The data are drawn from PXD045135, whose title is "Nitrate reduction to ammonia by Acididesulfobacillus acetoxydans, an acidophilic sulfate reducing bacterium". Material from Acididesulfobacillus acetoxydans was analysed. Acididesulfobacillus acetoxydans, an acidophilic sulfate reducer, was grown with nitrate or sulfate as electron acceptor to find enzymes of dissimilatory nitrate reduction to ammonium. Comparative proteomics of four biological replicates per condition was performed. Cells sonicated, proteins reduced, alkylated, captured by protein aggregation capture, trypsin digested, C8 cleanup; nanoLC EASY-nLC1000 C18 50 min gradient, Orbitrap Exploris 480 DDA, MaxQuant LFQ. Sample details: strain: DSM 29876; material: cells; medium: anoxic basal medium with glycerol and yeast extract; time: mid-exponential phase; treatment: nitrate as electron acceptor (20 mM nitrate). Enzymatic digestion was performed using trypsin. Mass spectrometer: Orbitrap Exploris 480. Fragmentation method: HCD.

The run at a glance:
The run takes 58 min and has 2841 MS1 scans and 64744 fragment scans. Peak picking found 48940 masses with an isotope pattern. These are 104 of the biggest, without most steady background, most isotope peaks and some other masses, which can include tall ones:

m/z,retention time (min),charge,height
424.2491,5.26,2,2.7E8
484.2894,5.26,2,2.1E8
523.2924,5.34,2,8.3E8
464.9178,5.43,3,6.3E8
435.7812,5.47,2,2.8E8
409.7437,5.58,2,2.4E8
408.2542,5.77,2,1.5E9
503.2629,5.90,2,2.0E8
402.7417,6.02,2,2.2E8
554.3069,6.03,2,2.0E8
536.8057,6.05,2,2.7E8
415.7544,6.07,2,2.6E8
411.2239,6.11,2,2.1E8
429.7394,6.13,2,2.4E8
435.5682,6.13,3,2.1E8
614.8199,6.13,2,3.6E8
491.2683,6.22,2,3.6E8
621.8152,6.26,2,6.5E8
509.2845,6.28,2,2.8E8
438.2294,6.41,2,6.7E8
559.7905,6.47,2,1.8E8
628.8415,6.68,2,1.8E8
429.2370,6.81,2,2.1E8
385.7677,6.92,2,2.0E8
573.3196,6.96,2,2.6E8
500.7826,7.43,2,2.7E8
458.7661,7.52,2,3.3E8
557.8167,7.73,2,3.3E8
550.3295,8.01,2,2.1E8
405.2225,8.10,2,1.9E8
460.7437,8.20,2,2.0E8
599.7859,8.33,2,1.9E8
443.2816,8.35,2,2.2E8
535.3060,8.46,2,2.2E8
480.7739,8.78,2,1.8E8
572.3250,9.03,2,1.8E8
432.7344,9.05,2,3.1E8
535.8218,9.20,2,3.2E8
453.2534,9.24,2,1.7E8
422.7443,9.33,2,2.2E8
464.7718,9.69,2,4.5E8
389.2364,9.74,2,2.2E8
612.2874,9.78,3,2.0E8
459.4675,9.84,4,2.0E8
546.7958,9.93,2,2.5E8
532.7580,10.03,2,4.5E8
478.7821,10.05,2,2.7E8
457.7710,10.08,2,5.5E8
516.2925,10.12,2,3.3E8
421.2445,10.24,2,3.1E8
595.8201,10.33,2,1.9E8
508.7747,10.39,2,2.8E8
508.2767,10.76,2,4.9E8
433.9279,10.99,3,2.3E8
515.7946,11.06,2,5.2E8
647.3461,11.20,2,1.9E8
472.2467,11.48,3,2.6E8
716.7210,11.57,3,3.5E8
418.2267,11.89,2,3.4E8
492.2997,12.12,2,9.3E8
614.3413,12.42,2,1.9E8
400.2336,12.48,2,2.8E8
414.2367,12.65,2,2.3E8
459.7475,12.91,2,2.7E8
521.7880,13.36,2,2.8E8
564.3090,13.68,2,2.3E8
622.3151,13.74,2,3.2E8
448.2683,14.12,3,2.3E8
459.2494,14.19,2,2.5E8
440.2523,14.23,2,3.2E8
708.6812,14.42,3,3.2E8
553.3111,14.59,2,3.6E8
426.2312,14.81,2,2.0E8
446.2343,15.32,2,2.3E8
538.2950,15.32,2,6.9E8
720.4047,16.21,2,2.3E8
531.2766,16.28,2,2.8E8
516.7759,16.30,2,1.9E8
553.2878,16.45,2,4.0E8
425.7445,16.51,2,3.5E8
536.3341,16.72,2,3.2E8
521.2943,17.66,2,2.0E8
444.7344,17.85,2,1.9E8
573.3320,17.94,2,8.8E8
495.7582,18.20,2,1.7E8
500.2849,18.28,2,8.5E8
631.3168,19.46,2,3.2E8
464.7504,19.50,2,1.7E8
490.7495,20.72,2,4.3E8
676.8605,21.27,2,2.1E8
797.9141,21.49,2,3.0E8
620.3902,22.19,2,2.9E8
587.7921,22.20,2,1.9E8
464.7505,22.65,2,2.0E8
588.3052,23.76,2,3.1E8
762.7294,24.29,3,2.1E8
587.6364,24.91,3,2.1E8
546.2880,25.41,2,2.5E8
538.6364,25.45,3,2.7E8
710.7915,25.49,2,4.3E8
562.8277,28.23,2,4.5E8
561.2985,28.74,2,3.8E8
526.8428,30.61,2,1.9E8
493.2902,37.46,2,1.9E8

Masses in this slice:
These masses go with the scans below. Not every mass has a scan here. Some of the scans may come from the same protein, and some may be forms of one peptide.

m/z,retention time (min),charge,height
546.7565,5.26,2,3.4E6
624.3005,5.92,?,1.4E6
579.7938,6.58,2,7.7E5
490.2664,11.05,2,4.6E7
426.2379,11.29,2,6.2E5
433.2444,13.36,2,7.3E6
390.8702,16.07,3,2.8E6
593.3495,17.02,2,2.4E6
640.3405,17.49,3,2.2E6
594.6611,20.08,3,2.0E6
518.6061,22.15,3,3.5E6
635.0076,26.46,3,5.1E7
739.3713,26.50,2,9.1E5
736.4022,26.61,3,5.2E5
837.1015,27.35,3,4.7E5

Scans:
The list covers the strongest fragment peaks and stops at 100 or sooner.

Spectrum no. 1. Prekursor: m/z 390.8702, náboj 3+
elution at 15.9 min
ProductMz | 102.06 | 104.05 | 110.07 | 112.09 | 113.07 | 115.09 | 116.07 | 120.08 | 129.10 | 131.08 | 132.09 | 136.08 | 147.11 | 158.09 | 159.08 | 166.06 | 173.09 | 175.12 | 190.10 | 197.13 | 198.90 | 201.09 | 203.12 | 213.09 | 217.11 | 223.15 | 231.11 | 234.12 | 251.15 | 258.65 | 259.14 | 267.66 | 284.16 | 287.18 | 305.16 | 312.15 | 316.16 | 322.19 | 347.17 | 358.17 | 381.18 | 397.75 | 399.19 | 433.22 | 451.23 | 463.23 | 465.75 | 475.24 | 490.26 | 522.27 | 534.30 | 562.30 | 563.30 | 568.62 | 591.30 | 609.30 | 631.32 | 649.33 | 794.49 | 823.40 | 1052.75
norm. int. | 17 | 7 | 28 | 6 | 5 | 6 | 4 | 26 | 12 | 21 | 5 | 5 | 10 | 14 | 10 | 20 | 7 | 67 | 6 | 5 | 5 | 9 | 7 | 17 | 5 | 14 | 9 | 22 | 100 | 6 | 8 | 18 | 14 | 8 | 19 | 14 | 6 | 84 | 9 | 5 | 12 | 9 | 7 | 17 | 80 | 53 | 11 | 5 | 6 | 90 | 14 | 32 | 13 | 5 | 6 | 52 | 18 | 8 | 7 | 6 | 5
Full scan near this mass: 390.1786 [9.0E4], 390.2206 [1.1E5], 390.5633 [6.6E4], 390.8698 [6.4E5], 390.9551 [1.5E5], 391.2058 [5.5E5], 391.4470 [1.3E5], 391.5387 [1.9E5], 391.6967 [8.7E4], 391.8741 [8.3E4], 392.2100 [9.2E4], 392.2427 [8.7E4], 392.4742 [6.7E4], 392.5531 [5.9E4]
Candidates, best first:
1. LHPDVSAEFR | confident
From: Large ribosomal subunit protein bL9 (rplI, A0A8S0Y1P9)
Assignments:
- 251.15: b2
- 522.27: y4
- 322.19: y2
- 451.23: y3
- 175.12: y1
- 463.23: b4
- 609.30: y5
- 562.30: b5
- 110.07: imm H
- 120.08: imm F
- 131.08: SA-CO internal
- 305.16: y2-NH3
- 631.32: b6-H2O
- 213.09: PD internal
- 102.06: imm E
- 433.22: y3-H2O
- 223.15: a2
- 158.09: y1-NH3
- 159.08: SA internal
- 201.09: AE internal
- 649.33: b6
- 399.19: PDVS internal
- 173.09: AE-CO internal
- 591.30: y5-H2O
- 112.09: imm R-NH3
- 316.16: b6-H2O++
- 823.40: y7
- 217.11: y3-H2O++

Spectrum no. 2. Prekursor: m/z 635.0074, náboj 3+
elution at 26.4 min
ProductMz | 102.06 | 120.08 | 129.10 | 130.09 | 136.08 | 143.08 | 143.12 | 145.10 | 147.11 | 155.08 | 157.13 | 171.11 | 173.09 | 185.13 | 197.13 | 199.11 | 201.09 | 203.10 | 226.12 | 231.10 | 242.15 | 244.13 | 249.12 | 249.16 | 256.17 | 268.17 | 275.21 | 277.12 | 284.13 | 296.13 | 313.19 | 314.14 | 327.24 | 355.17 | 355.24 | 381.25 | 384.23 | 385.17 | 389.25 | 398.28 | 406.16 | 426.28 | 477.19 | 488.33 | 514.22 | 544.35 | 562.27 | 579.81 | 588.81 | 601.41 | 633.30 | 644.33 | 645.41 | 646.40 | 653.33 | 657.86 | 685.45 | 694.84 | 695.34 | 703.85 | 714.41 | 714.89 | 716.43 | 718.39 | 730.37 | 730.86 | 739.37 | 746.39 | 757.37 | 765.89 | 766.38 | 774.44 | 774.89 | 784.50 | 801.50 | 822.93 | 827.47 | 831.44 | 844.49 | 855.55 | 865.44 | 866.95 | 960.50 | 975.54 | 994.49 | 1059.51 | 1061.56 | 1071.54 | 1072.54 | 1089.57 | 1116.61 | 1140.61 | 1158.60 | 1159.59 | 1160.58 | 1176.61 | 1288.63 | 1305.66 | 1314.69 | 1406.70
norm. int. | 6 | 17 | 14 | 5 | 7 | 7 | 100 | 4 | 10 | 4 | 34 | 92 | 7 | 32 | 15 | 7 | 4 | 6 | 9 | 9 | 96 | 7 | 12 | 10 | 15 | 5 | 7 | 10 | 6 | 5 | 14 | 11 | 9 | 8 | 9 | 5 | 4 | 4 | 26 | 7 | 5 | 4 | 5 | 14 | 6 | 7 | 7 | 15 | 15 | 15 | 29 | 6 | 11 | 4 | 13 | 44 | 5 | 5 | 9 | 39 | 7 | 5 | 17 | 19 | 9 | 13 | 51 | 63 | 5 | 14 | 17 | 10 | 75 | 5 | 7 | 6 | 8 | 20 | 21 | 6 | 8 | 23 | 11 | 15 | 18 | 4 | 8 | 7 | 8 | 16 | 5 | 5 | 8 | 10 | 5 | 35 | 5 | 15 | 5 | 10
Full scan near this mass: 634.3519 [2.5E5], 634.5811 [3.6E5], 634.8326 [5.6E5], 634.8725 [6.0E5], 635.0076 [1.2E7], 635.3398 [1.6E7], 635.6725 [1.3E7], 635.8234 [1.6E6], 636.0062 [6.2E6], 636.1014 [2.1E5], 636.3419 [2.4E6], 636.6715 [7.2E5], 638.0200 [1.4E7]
Candidates, best first:
1. GLALAATESNMQDLVNKK | confident
From: Large ribosomal subunit protein bL9 (rplI, A0A8S0Y1P9)
Assignments:
- 143.12: a2
- 242.15: b3
- 171.11: b2
- 774.89: y14++
- 739.37: y13++
- 703.85: y12++
- 1176.61: y10
- 157.13: LA-CO internal
- 185.13: LA internal
- 389.25: y3
- 866.95: y16++
- 844.49: y7
- 831.44: y15++
- 766.38: y14-NH3++
- 716.43: y6
- 1089.57: y9
- 975.54: y8
- 579.81: y10-H2O++
- 256.17: ALA internal
- 588.81: y10++
- 1305.66: y11
- 601.41: y5
- 129.10: y1-H2O
- 765.89: y14-H2O++
- 488.33: y4
- 653.33: y11++
- 730.86: y13-NH3++
- 147.11: y1
- 1406.70: y12
- 1159.59: y10-NH3
- 226.12: AAT-H2O internal
- 730.37: y13-H2O++
- 695.34: y12-NH3++
- 355.24: b4
- 231.10: TE internal
- 327.24: a4
- 827.47: y7-NH3
- 1158.60: y10-H2O
- 1072.54: y9-NH3
- 143.08: AA internal
- 275.21: y2
- 173.09: AT internal
- 398.28: a5
- 244.13: AAT internal
- 102.06: imm E
- 644.33: y11-H2O++
- 203.10: TE-CO internal
- 822.93: y15-NH3++
- 1288.63: y11-NH3
- 694.84: y12-H2O++
- 130.09: y1-NH3
- 426.28: b5
- 1059.51: b11
- 145.10: AT-CO internal
- 155.08: AT-H2O internal
Probably co-isolated: RFEEALPTDAETAAAALK (3+, m/z 635.33): y6 544.35, b5 633.30, b6 746.39, y8 774.44, y10 960.50, y11 1061.56

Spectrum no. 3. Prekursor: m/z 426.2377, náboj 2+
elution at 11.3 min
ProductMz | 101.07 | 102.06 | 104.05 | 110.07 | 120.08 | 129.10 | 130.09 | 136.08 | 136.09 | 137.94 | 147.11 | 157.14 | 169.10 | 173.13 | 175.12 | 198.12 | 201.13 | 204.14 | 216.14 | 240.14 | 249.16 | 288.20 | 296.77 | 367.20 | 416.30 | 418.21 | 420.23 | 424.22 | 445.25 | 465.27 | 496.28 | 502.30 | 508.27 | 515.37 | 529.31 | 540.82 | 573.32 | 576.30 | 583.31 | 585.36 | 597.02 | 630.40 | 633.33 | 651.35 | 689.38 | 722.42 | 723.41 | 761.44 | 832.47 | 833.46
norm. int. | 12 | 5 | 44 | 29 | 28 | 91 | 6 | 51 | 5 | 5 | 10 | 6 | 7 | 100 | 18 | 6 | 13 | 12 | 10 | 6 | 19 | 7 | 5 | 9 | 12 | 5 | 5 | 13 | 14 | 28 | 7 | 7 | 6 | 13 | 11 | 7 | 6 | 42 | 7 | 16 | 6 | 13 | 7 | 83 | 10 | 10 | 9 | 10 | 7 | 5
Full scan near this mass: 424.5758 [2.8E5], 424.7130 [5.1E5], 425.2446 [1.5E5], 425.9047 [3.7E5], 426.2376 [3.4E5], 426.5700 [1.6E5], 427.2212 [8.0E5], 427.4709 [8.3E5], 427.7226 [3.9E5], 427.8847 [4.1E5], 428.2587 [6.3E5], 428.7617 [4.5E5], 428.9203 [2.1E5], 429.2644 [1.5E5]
Candidates, best first:
1. TVGGLGYGK | confident
From: TonB protein (DEACI_2616, A0A8S0XC49)
Assignments:
- 173.13: a2
- 129.10: y1-H2O
- 651.35: y7
- 136.08: imm Y
- 201.13: b2
- 424.22: y4
- 204.14: y2
- 147.11: y1
- 367.20: y3
- 240.14: b3-H2O
- 130.09: y1-NH3

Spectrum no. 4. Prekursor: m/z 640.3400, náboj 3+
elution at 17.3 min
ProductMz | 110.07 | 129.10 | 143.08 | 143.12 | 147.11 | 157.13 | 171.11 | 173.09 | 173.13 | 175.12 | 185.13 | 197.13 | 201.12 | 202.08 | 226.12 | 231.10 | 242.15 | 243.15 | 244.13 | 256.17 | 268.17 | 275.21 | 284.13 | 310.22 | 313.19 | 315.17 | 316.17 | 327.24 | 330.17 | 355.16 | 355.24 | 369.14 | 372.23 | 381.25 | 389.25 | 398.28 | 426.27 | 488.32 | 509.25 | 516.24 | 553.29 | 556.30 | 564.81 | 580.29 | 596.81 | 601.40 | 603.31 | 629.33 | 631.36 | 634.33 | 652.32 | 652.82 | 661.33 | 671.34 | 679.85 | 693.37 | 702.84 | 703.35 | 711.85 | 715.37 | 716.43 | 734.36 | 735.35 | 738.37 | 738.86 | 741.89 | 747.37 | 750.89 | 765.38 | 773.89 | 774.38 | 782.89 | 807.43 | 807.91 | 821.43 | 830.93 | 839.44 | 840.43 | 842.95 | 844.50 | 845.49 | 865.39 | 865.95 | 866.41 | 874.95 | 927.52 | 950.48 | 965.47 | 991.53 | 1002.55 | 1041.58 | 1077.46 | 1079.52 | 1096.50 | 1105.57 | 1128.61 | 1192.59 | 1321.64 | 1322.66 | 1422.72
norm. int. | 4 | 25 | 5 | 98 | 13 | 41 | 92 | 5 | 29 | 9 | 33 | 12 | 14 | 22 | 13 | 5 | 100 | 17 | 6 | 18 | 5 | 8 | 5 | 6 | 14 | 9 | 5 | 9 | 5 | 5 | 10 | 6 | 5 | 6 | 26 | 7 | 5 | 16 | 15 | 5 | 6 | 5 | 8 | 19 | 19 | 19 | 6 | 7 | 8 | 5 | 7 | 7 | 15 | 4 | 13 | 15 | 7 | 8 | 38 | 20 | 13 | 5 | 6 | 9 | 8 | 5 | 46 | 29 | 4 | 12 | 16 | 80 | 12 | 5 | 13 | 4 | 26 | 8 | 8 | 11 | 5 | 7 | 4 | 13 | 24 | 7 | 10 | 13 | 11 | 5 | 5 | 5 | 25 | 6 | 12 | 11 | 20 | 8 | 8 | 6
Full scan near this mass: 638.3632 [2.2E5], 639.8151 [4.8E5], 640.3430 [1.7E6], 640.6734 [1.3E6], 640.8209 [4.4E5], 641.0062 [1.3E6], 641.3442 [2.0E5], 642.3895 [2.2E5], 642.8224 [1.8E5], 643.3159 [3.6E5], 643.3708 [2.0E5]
Relative to scan 2, the neutral mass is about 16.00 Da heavier. Recurring here: scan 2's b5, y1, y2, y3, y4, y5, y6 and y7. Moved by the same mass, divided by the ion's charge: scan 2's y8 to 991.53, y9 to 1105.57, y10 to 1192.59, y10++ to 596.81, y11 to 1321.64.
Candidates, best first:
1. GLALAATESNM[Oxidation]QDLVNKK | confident
From: Large ribosomal subunit protein bL9 (rplI, A0A8S0Y1P9)
Assignments:
- 242.15: b3
- 143.12: a2
- 171.11: b2
- 782.89: y14++
- 747.37: y13++
- 157.13: LA-CO internal
- 711.85: y12++
- 185.13: LA internal
- 750.89: y14-CH4SO++
- 389.25: y3
- 839.44: y15++
- 129.10: y1-H2O
- 874.95: y16++
- 202.08: SN internal
- 715.37: y13-CH4SO++
- 1192.59: y10
- 601.40: y5
- 596.81: y10++
- 256.17: ALA internal
- 488.32: y4
- 774.38: y14-NH3++
- 661.33: y11++
- 716.43: y6
- 679.85: y12-CH4SO++
- 147.11: y1
- 226.12: AAT-H2O internal
- 807.43: y15-CH4SO++
- 1105.57: y9
- 773.89: y14-H2O++
- 991.53: y8
- 1128.61: y10-CH4SO
- 844.50: y7
- 355.24: b4
- 738.37: y13-H2O++
- 327.24: a4
- 275.21: y2
- 564.81: y10-CH4SO++
- 842.95: y16-CH4SO++
- 703.35: y12-NH3++
- 1321.64: y11
- 738.86: y13-NH3++
- 927.52: y8-CH4SO
- 702.84: y12-H2O++
- 652.82: y11-NH3++
- 398.28: a5
- 652.32: y11-H2O++
- 629.33: y11-CH4SO++
- 553.29: y9++
- 244.13: AAT internal
- 231.10: TE internal
- 372.23: y3-NH3
- 426.27: b5
- 634.33: precursor-H2O+++
- 143.08: AA internal
- 173.09: AT internal
- 1041.58: y9-CH4SO
- 830.93: y15-NH3++
- 865.95: y16-H2O++

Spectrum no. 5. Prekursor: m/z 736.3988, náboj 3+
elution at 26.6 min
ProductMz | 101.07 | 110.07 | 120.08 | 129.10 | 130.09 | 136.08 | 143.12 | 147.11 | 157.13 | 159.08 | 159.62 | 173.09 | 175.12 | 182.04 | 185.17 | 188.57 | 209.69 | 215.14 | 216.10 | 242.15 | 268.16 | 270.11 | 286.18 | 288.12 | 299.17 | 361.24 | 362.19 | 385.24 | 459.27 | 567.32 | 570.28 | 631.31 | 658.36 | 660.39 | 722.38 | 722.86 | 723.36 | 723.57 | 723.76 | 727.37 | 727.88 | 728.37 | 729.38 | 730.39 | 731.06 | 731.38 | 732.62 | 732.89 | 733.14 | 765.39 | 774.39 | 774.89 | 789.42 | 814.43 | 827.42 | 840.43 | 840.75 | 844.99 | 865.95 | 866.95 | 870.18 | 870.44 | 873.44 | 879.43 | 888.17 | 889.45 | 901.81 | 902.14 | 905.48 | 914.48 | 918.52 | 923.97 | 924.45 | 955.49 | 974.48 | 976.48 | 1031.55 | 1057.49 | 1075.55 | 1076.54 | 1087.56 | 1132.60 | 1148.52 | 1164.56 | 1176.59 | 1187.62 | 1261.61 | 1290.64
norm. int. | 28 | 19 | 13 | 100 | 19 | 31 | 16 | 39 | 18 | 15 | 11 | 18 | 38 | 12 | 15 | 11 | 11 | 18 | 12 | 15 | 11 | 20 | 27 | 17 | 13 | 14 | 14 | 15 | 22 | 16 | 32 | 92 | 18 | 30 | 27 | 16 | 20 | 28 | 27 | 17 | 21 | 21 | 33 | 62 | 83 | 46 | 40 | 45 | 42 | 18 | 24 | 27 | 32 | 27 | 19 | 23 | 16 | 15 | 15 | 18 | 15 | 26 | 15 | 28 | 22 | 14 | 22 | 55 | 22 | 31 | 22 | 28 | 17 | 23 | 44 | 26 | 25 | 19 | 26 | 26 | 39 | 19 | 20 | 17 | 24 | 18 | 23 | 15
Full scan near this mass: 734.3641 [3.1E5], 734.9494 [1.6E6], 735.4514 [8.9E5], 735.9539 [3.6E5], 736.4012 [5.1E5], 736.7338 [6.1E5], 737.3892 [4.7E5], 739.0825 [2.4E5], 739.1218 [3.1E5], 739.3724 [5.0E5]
Candidates, best first:
1. TGEAGRLFGSVTNKEIADTLK | confident
From: Large ribosomal subunit protein bL9 (rplI, A0A8S0Y1P9)
Assignments:
- 129.10: y1-H2O
- 730.39: precursor-H2O+++
- 974.48: b19++
- 147.11: y1
- 789.42: y7
- 660.39: y6
- 923.97: b18++
- 814.43: b8-H2O
- 774.89: b15++ iso1
- 976.48: b10
- 1075.55: b11
- 1176.59: b12
- 774.39: b15++
- 459.27: y8++
- 270.11: b3-H2O
- 130.09: y1-NH3
- 1132.60: y10
- 765.39: b15-H2O++
- 288.12: b3
- 1290.64: b13
- 159.08: b2
- 889.45: b9
- 361.24: y3
- 120.08: imm F

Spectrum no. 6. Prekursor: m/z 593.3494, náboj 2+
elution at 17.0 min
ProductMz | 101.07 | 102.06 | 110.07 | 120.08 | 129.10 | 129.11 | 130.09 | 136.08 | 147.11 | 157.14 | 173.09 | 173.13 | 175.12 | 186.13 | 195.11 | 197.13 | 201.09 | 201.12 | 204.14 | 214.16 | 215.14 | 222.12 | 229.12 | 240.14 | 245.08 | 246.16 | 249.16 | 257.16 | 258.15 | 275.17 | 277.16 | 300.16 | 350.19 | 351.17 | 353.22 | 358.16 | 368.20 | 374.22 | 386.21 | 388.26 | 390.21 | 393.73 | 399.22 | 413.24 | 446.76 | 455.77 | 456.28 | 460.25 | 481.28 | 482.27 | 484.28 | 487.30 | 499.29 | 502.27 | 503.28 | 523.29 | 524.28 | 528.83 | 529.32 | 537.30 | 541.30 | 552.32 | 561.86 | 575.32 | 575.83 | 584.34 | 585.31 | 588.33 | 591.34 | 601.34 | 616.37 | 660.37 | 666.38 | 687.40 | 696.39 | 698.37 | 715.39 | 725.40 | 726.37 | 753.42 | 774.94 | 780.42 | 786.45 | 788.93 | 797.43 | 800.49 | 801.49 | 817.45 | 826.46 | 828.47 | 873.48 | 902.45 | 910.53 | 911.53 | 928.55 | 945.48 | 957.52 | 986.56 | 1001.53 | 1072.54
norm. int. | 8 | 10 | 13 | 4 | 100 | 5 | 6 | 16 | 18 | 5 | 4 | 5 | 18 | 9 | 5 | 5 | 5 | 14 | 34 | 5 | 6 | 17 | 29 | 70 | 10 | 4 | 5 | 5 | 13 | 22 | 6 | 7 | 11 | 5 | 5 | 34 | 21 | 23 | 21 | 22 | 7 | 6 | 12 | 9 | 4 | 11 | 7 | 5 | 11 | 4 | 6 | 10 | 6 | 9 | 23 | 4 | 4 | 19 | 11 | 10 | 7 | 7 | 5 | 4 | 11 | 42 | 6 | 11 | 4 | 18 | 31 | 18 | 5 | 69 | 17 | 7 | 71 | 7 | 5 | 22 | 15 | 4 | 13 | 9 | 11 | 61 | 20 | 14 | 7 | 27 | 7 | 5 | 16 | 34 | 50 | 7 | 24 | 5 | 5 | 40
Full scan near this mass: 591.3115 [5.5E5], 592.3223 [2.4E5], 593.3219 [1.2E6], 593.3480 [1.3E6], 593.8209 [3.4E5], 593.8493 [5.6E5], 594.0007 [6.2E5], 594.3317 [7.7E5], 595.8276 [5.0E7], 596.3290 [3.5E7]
Candidates, best first:
1. EKQLALDLAGK | confident
From: Large ribosomal subunit protein bL9 (rplI, A0A8S0Y1P9)
Assignments:
- 129.10: y1-H2O
- 240.14: b2-H2O
- 687.40: y7
- 800.49: y8
- 928.55: y9
- 584.34: precursor-H2O++
- 204.14: y2
- 911.53: b8
- 616.37: y6
- 503.28: y5
- 275.17: y3
- 388.26: y4
- 386.21: b3
- 368.20: b3-H2O
- 528.83: y10++
- 147.11: y1
- 910.53: y9-H2O
- 258.15: b2
- 455.77: y9-H2O++
- 481.28: b4-H2O
- 102.06: a1
- 186.13: y2-H2O
- 413.24: LALD internal
- 101.07: imm Q
- 300.16: ALD internal
- 552.32: b5-H2O
- 130.09: y1-NH3
- 277.16: b5-NH3++
- 499.29: b4
- 257.16: y3-H2O
- 666.38: b6-NH3
- 780.42: b7-H2O
- 482.27: b4-NH3
Probably co-isolated: IDEINNLGAAR (2+, m/z 593.32): y1 175.12, b2 229.12, y2 246.16, b3 358.16, y4 374.22, y5 487.30, y7 715.39, y8 828.47, y9 957.52, y10 1072.54

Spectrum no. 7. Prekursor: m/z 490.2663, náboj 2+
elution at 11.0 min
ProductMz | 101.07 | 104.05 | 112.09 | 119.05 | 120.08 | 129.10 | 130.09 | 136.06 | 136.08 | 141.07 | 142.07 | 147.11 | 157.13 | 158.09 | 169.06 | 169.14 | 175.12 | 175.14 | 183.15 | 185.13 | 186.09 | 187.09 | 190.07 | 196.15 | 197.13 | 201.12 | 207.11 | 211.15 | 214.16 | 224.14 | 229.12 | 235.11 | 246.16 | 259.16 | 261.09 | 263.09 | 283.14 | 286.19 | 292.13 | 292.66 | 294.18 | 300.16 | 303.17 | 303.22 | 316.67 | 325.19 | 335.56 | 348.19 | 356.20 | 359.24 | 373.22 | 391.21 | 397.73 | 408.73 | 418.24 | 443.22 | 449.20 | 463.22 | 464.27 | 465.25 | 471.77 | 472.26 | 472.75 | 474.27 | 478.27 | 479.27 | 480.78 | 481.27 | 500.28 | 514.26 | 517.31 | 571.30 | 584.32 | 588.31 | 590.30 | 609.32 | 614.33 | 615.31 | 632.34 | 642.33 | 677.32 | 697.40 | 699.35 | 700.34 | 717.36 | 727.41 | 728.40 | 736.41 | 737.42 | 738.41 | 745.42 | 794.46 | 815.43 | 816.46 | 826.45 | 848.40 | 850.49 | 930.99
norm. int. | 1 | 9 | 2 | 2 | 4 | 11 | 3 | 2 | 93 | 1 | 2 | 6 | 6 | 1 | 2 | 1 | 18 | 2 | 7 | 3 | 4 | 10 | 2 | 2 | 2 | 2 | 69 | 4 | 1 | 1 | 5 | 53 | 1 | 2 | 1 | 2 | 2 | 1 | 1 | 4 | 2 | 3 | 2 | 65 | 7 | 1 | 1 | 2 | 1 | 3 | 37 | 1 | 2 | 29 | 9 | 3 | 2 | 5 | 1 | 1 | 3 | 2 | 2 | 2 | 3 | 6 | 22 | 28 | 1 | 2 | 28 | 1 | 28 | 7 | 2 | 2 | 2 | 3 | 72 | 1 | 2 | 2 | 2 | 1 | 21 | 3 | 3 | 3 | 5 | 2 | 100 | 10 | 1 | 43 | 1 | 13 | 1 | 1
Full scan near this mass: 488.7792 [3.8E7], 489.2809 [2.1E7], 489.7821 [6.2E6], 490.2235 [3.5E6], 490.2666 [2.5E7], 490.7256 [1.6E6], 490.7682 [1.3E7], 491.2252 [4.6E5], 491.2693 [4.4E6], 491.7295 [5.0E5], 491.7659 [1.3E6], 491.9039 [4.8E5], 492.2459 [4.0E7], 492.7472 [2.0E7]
Candidates, best first:
1. YALDVDKR | confident
From: Large ribosomal subunit protein bL9 (rplI, A0A8S0Y1P9)
Assignments:
- 745.42: y6
- 136.08: imm Y
- 632.34: y5
- 207.11: a2
- 303.22: y2
- 235.11: b2
- 816.46: y7
- 373.22: y6++
- 408.73: y7++
- 517.31: y4
- 175.12: y1
- 418.24: y3
- 316.67: y5++
- 157.13: AL-CO internal
- 229.12: LD internal
- 463.22: b4
- 443.22: LDVD internal
- 728.40: y6-NH3
- 300.16: ALD internal
- 185.13: AL internal
- 615.31: y5-NH3
- 727.41: y6-H2O
- 348.19: b3
- 201.12: LD-CO internal
- 614.33: y5-H2O
- 259.16: y4++
- 677.32: b6
- 112.09: imm R-NH3
- 500.28: y4-NH3
- 158.09: y1-NH3
- 286.19: y2-NH3

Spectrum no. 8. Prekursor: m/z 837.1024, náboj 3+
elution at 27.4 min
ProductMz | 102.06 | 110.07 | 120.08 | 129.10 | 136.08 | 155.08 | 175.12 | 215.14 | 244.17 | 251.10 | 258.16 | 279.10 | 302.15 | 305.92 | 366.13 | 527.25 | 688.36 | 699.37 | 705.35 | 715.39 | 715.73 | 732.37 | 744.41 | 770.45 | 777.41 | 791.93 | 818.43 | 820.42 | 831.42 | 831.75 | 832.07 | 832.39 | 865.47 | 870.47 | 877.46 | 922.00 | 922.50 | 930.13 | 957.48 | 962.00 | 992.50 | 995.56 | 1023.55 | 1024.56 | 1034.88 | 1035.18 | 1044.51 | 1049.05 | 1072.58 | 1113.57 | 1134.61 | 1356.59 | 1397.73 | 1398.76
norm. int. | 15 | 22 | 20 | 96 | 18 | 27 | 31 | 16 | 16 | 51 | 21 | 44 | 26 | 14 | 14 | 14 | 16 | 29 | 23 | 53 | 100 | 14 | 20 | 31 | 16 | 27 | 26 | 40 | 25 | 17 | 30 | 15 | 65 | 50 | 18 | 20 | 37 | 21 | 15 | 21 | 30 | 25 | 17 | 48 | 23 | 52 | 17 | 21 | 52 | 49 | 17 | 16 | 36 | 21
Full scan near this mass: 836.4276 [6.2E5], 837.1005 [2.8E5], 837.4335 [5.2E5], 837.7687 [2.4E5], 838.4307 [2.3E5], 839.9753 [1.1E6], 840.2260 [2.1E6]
Candidates, best first:
1. DYSPGFLFGKPGSEKEGAGTLPVR | probable
From: Collagenase-like protease (DEACI_1502, A0A8S0W870)
Assignments:
- 715.73: y21+++ iso1
- 865.47: y17++
- 715.39: y21+++
- 1072.58: y21++
- 251.10: a2
- 279.10: b2
- 922.50: y18++ iso1
- 1397.73: y14
- 770.45: y8
- 175.12: y1
- 699.37: y14++
- 791.93: y16++
- 302.15: PGF internal
- 831.42: precursor-NH3+++
- 995.56: y19++
- 120.08: imm F
- 922.00: y18++
- 136.08: imm Y
- 102.06: imm E
- 366.13: b3

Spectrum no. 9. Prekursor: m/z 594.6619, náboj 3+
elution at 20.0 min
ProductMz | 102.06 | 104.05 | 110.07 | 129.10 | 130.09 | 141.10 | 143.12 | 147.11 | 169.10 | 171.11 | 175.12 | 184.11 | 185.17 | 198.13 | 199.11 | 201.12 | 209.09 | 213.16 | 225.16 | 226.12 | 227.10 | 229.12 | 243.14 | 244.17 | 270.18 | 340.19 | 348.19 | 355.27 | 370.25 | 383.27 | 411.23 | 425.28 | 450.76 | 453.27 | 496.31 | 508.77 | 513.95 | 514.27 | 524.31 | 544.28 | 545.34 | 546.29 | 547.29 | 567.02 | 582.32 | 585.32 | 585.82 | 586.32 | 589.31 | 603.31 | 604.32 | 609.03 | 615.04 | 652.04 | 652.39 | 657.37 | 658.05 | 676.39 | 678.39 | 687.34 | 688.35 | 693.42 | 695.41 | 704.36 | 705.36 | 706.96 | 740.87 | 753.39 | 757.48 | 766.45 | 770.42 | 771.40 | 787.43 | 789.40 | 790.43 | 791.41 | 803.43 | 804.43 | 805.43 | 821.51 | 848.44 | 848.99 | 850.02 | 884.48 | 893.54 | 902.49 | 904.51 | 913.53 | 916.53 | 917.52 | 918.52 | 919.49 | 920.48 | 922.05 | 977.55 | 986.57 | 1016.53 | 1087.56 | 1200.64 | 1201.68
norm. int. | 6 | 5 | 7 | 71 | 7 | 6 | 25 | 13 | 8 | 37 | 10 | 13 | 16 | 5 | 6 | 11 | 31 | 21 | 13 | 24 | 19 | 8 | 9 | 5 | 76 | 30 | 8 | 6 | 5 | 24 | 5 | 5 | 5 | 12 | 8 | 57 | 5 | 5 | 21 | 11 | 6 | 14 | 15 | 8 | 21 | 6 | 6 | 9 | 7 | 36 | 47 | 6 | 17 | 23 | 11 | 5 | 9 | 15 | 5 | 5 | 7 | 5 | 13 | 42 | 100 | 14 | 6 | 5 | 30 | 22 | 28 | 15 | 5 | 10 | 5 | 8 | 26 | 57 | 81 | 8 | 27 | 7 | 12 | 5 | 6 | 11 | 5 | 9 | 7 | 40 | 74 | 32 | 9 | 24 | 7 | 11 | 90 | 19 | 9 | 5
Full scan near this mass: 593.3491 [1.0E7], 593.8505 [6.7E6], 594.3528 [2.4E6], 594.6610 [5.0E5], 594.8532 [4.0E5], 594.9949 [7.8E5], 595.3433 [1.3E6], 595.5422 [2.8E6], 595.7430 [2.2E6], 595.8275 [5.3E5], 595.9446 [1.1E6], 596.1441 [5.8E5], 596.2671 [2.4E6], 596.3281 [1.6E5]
Candidates, best first:
1. NKPELLAPAGDMEKLR | confident
From: Collagenase-like protease (DEACI_1502, A0A8S0W870)
Assignments:
- 1016.53: y9
- 508.77: y9++
- 804.43: b15++
- 917.52: b9-NH3
- 340.19: PEL internal
- 770.42: y14++
- 848.44: y7
- 226.12: b2-NH3
- 766.45: b7
- 524.31: PELLA internal
- 582.32: b5
- 1087.56: y10
- 676.39: y5
- 695.41: b6
- 453.27: PELL internal
- 544.28: y10++
- 175.12: y1
- 243.14: b2
- 1200.64: y11
- 791.41: y6
- 916.53: b9-H2O
- 545.34: y4
- 102.06: imm E
- 657.37: y12++
- 678.39: b6-NH3
- 104.05: imm M
- 513.95: y14+++

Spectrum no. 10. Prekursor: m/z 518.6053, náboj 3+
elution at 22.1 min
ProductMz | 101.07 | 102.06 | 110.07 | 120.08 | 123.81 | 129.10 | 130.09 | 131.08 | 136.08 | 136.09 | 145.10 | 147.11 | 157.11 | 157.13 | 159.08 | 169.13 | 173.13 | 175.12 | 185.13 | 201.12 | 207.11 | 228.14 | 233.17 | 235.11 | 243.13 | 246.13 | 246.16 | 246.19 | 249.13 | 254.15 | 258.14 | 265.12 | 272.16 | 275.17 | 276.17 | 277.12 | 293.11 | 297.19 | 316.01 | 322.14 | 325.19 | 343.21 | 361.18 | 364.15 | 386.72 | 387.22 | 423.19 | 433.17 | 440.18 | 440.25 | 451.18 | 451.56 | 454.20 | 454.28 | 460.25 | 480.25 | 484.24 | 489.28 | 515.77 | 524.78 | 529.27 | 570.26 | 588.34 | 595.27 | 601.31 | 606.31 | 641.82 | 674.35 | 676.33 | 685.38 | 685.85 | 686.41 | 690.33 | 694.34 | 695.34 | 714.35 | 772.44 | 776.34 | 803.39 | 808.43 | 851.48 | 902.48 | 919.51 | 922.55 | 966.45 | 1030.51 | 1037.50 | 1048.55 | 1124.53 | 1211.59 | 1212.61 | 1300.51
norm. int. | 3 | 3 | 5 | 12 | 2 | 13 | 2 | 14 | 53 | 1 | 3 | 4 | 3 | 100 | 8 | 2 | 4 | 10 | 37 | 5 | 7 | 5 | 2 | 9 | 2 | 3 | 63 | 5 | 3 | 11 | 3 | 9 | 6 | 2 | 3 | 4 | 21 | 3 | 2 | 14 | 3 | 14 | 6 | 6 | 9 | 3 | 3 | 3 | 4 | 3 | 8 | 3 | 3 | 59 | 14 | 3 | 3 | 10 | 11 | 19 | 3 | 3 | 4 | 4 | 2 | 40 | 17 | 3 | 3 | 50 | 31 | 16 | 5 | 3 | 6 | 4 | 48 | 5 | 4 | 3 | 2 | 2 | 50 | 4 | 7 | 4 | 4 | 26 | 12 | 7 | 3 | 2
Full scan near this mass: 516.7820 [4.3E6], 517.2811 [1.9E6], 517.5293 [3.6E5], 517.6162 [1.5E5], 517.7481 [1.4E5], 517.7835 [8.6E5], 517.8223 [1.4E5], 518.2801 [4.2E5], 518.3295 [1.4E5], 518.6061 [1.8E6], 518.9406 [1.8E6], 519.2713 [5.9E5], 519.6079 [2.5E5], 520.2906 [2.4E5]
Candidates, best first:
1. ALSAYEFSPVKDAR | confident
From: Collagenase-like protease (DEACI_1502, A0A8S0W870)
Assignments:
- 157.13: a2
- 246.16: y2
- 136.08: imm Y
- 919.51: y8
- 772.44: y7
- 606.31: y10++
- 185.13: b2
- 1048.55: y9
- 293.11: YE internal
- 524.78: y9++
- 641.82: y11++
- 131.08: SA-CO internal
- 322.14: SAY internal
- 460.25: y8++
- 343.21: y6++
- 120.08: imm F
- 254.15: b3-H2O
- 515.77: y9-H2O++
- 175.12: y1
- 489.28: y4
- 386.72: y7++
- 235.11: AY internal
- 265.12: YE-CO internal
- 451.18: SAYE internal
- 159.08: SA internal
- 207.11: AY-CO internal
- 966.45: b9
- 1211.59: y10
- 272.16: b3
- 361.18: y3
- 364.15: AYE internal
- 690.33: b13++
- 201.12: LS internal
- 277.12: EF internal
- 440.18: YEF internal
- 588.34: y5
- 173.13: LS-CO internal
- 1030.51: y9-H2O
- 676.33: y12-H2O++
- 249.13: EF-CO internal
- 102.06: imm E
- 157.11: y1-H2O
- 325.19: b4-H2O
- 902.48: y8-NH3

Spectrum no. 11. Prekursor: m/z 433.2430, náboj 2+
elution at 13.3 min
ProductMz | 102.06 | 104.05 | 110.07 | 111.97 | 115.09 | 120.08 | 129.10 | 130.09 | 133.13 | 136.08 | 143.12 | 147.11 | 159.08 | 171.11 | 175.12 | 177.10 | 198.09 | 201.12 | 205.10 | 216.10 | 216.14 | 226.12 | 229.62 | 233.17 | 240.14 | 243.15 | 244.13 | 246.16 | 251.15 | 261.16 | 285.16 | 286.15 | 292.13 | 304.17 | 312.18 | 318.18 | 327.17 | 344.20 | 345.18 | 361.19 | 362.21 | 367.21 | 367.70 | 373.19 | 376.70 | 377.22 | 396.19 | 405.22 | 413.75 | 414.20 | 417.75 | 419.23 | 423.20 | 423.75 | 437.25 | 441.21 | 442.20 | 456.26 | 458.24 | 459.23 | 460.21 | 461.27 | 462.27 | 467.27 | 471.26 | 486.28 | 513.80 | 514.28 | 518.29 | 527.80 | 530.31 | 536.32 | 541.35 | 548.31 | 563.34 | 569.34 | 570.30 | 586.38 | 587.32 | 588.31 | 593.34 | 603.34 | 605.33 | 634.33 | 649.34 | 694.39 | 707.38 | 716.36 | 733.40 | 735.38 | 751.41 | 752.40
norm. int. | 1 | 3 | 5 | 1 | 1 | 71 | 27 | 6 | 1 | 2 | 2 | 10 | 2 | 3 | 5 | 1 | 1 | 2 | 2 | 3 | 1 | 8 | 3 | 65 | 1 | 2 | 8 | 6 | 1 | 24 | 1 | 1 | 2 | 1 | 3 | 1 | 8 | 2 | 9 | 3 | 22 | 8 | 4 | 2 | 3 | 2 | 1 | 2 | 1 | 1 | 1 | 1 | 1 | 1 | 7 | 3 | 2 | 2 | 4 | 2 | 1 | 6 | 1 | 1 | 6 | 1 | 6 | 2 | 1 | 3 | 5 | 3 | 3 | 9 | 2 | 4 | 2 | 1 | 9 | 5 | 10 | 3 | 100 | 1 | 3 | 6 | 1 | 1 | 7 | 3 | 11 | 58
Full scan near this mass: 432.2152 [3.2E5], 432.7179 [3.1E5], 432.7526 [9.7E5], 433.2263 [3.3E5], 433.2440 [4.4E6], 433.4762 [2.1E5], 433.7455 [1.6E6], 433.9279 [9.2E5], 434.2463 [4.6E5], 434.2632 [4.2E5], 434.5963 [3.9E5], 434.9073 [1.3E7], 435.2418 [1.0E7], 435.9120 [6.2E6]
Candidates, best first:
1. LFGSVTNK | confident
From: Large ribosomal subunit protein bL9 (rplI, A0A8S0Y1P9)
Assignments:
- 605.33: b6
- 120.08: imm F
- 233.17: a2
- 752.40: y7
- 129.10: y1-H2O
- 261.16: b2
- 362.21: y3
- 147.11: y1
- 345.18: y3-NH3
- 548.31: y5
- 587.32: b6-H2O
- 244.13: y2-NH3
- 130.09: y1-NH3
- 461.27: y4
- 588.31: y6-NH3
- 216.10: TN internal
- 735.38: y7-NH3
- 376.70: y7++
- 205.10: FG internal
- 201.12: VT internal
- 292.13: FGS internal
- 344.20: y3-H2O
- 243.15: y2-H2O
- 405.22: b4
- 198.09: TN-H2O internal
- 318.18: b3
- 177.10: FG-CO internal
Probably co-isolated: LGTGVYVR (2+, m/z 432.75): b2 171.11, y1 175.12, y3 437.25, y4 536.32, y5 593.34, y6 694.39, y7 751.41

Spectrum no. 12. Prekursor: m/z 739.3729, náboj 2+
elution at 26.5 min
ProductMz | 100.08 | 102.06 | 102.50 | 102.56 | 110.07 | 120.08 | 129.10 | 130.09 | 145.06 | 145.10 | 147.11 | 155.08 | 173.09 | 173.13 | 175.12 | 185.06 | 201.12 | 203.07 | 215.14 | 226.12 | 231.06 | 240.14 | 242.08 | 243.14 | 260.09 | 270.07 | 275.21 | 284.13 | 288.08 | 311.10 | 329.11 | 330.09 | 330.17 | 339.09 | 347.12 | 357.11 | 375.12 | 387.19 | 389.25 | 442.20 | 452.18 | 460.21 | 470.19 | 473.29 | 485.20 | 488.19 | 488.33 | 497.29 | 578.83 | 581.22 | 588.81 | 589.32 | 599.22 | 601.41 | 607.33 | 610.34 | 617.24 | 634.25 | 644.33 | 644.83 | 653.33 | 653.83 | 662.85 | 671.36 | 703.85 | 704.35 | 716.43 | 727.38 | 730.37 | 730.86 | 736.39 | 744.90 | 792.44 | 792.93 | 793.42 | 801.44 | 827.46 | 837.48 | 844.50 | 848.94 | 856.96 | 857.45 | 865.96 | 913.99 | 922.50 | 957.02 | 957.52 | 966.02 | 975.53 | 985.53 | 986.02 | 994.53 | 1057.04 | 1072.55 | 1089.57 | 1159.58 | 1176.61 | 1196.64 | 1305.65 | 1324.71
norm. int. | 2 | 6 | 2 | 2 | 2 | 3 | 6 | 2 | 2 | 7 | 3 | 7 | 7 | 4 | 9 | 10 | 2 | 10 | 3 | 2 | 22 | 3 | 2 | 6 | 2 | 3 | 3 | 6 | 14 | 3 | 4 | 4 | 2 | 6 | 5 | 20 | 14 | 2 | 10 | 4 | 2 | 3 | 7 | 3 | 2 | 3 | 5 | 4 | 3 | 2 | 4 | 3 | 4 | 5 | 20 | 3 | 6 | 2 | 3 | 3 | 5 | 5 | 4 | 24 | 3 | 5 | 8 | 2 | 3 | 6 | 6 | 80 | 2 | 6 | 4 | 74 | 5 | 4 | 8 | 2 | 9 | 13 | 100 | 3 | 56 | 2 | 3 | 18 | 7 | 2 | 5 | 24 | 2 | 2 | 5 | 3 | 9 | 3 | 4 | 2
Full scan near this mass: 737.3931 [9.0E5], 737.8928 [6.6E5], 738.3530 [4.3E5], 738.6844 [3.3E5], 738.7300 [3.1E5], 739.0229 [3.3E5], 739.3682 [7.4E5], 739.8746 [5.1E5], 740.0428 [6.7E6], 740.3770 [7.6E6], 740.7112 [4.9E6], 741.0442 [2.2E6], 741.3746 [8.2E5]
Relative to scan 2, this peptide measures about 425.27 Da lighter. Shared peaks include that scan's y7, y8, y9, y10, y10++, y11, y11++ and y12++. Moved by the same mass: scan 2's b11 to 634.25 (b6 here).
Candidates, best first:
1. ATESNMQDLVNKK | confident
From: Large ribosomal subunit protein bL9 (rplI, A0A8S0Y1P9)
Assignments:
- 389.25: y3
- 1176.61: y10
- 844.50: y7
- 716.43: y6
- 155.08: b2-H2O
- 975.53: y8
- 173.09: b2
- 145.10: a2
- 284.13: b3-H2O
- 129.10: y1-H2O
- 730.86: precursor-NH3++
- 102.06: imm E
- 653.83: y11++ iso1
- 601.41: y5
- 653.33: y11++
- 488.33: y4
- 1089.57: y9
- 827.46: y7-NH3
- 704.35: y12++ iso1
- 588.81: y10++
- 1305.65: y11
- 957.52: y8-H2O
- 703.85: y12++
- 730.37: precursor-H2O++
- 147.11: y1
- 1159.58: y10-NH3
- 644.83: y11-H2O++ iso1
- 275.21: y2
- 644.33: y11-H2O++
- 130.09: y1-NH3
- 634.25: b6
- 1072.55: y9-NH3
- 485.20: b5-H2O

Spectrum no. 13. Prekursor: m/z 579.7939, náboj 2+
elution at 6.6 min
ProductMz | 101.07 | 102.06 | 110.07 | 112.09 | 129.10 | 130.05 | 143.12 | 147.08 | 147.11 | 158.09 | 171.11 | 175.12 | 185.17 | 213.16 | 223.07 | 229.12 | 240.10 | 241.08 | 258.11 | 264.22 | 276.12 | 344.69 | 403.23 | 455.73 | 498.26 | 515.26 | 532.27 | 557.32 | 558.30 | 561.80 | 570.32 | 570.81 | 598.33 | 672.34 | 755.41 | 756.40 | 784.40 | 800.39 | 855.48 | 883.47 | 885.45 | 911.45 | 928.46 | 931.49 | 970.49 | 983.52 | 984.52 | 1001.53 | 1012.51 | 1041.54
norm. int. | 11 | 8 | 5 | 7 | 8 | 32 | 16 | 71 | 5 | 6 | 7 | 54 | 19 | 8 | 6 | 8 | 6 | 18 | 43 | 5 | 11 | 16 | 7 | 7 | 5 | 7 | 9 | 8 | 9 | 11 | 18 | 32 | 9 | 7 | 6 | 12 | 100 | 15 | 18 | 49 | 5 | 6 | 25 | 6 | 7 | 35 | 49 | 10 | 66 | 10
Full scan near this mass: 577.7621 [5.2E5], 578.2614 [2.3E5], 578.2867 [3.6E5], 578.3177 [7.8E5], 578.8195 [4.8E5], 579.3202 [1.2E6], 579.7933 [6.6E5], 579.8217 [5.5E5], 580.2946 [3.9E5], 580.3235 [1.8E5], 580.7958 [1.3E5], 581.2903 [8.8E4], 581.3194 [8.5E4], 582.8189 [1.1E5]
Candidates, best first:
1. AVERAAGEVEQ | confident
From: 2Fe-2S ferredoxin-type iron-sulfur binding domain protein (DEACI_0282, A0A8S0X730)
Assignments:
- 784.40: b8
- 147.08: y1
- 1012.51: b10
- 984.52: a10
- 883.47: b9
- 258.11: y2-H2O
- 130.05: y1-NH3
- 855.48: a9
- 143.12: a2
- 756.40: a8
- 101.07: imm Q
- 276.12: y2
- 598.33: b6
- 102.06: imm E
- 229.12: VE internal
- 112.09: imm R-NH3
- 171.11: b2

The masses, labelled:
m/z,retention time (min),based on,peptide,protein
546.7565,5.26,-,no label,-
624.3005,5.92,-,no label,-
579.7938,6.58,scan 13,AVERAAGEVEQ,2Fe-2S ferredoxin-type iron-sulfur binding domain protein (A0A8S0X730)
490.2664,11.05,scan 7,YALDVDKR,rplI
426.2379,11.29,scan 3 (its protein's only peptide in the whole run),TVGGLGYGK,TonB protein (A0A8S0XC49) (rests on one peptide)
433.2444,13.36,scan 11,LFGSVTNK,rplI
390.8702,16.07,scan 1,LHPDVSAEFR,rplI
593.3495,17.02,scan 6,EKQLALDLAGK,rplI
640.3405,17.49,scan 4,GLALAATESNM[Oxidation]QDLVNKK,rplI
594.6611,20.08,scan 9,NKPELLAPAGDMEKLR,Collagenase-like protease (A0A8S0W870)
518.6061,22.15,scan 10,ALSAYEFSPVKDAR,Collagenase-like protease (A0A8S0W870)
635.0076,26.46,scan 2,GLALAATESNMQDLVNKK,rplI
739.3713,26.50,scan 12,ATESNMQDLVNKK,rplI
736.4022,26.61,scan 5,TGEAGRLFGSVTNKEIADTLK,rplI
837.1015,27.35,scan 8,DYSPGFLFGKPGSEKEGAGTLPVR,Collagenase-like protease (A0A8S0W870)

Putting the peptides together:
- Scans 1, 2, 4, 5, 6, 7, 11 and 12: 7 peptides of Large ribosomal subunit protein bL9 (rplI, A0A8S0Y1P9). These scans cover residues 34-51, 61-71, 83-103, 106-113 and 133-142 of its 148 residues.
- Scans 8, 9 and 10: 3 peptides of Collagenase-like protease (DEACI_1502, A0A8S0W870). These scans cover residues 13-28, 309-332 and 421-434 of its 516 residues.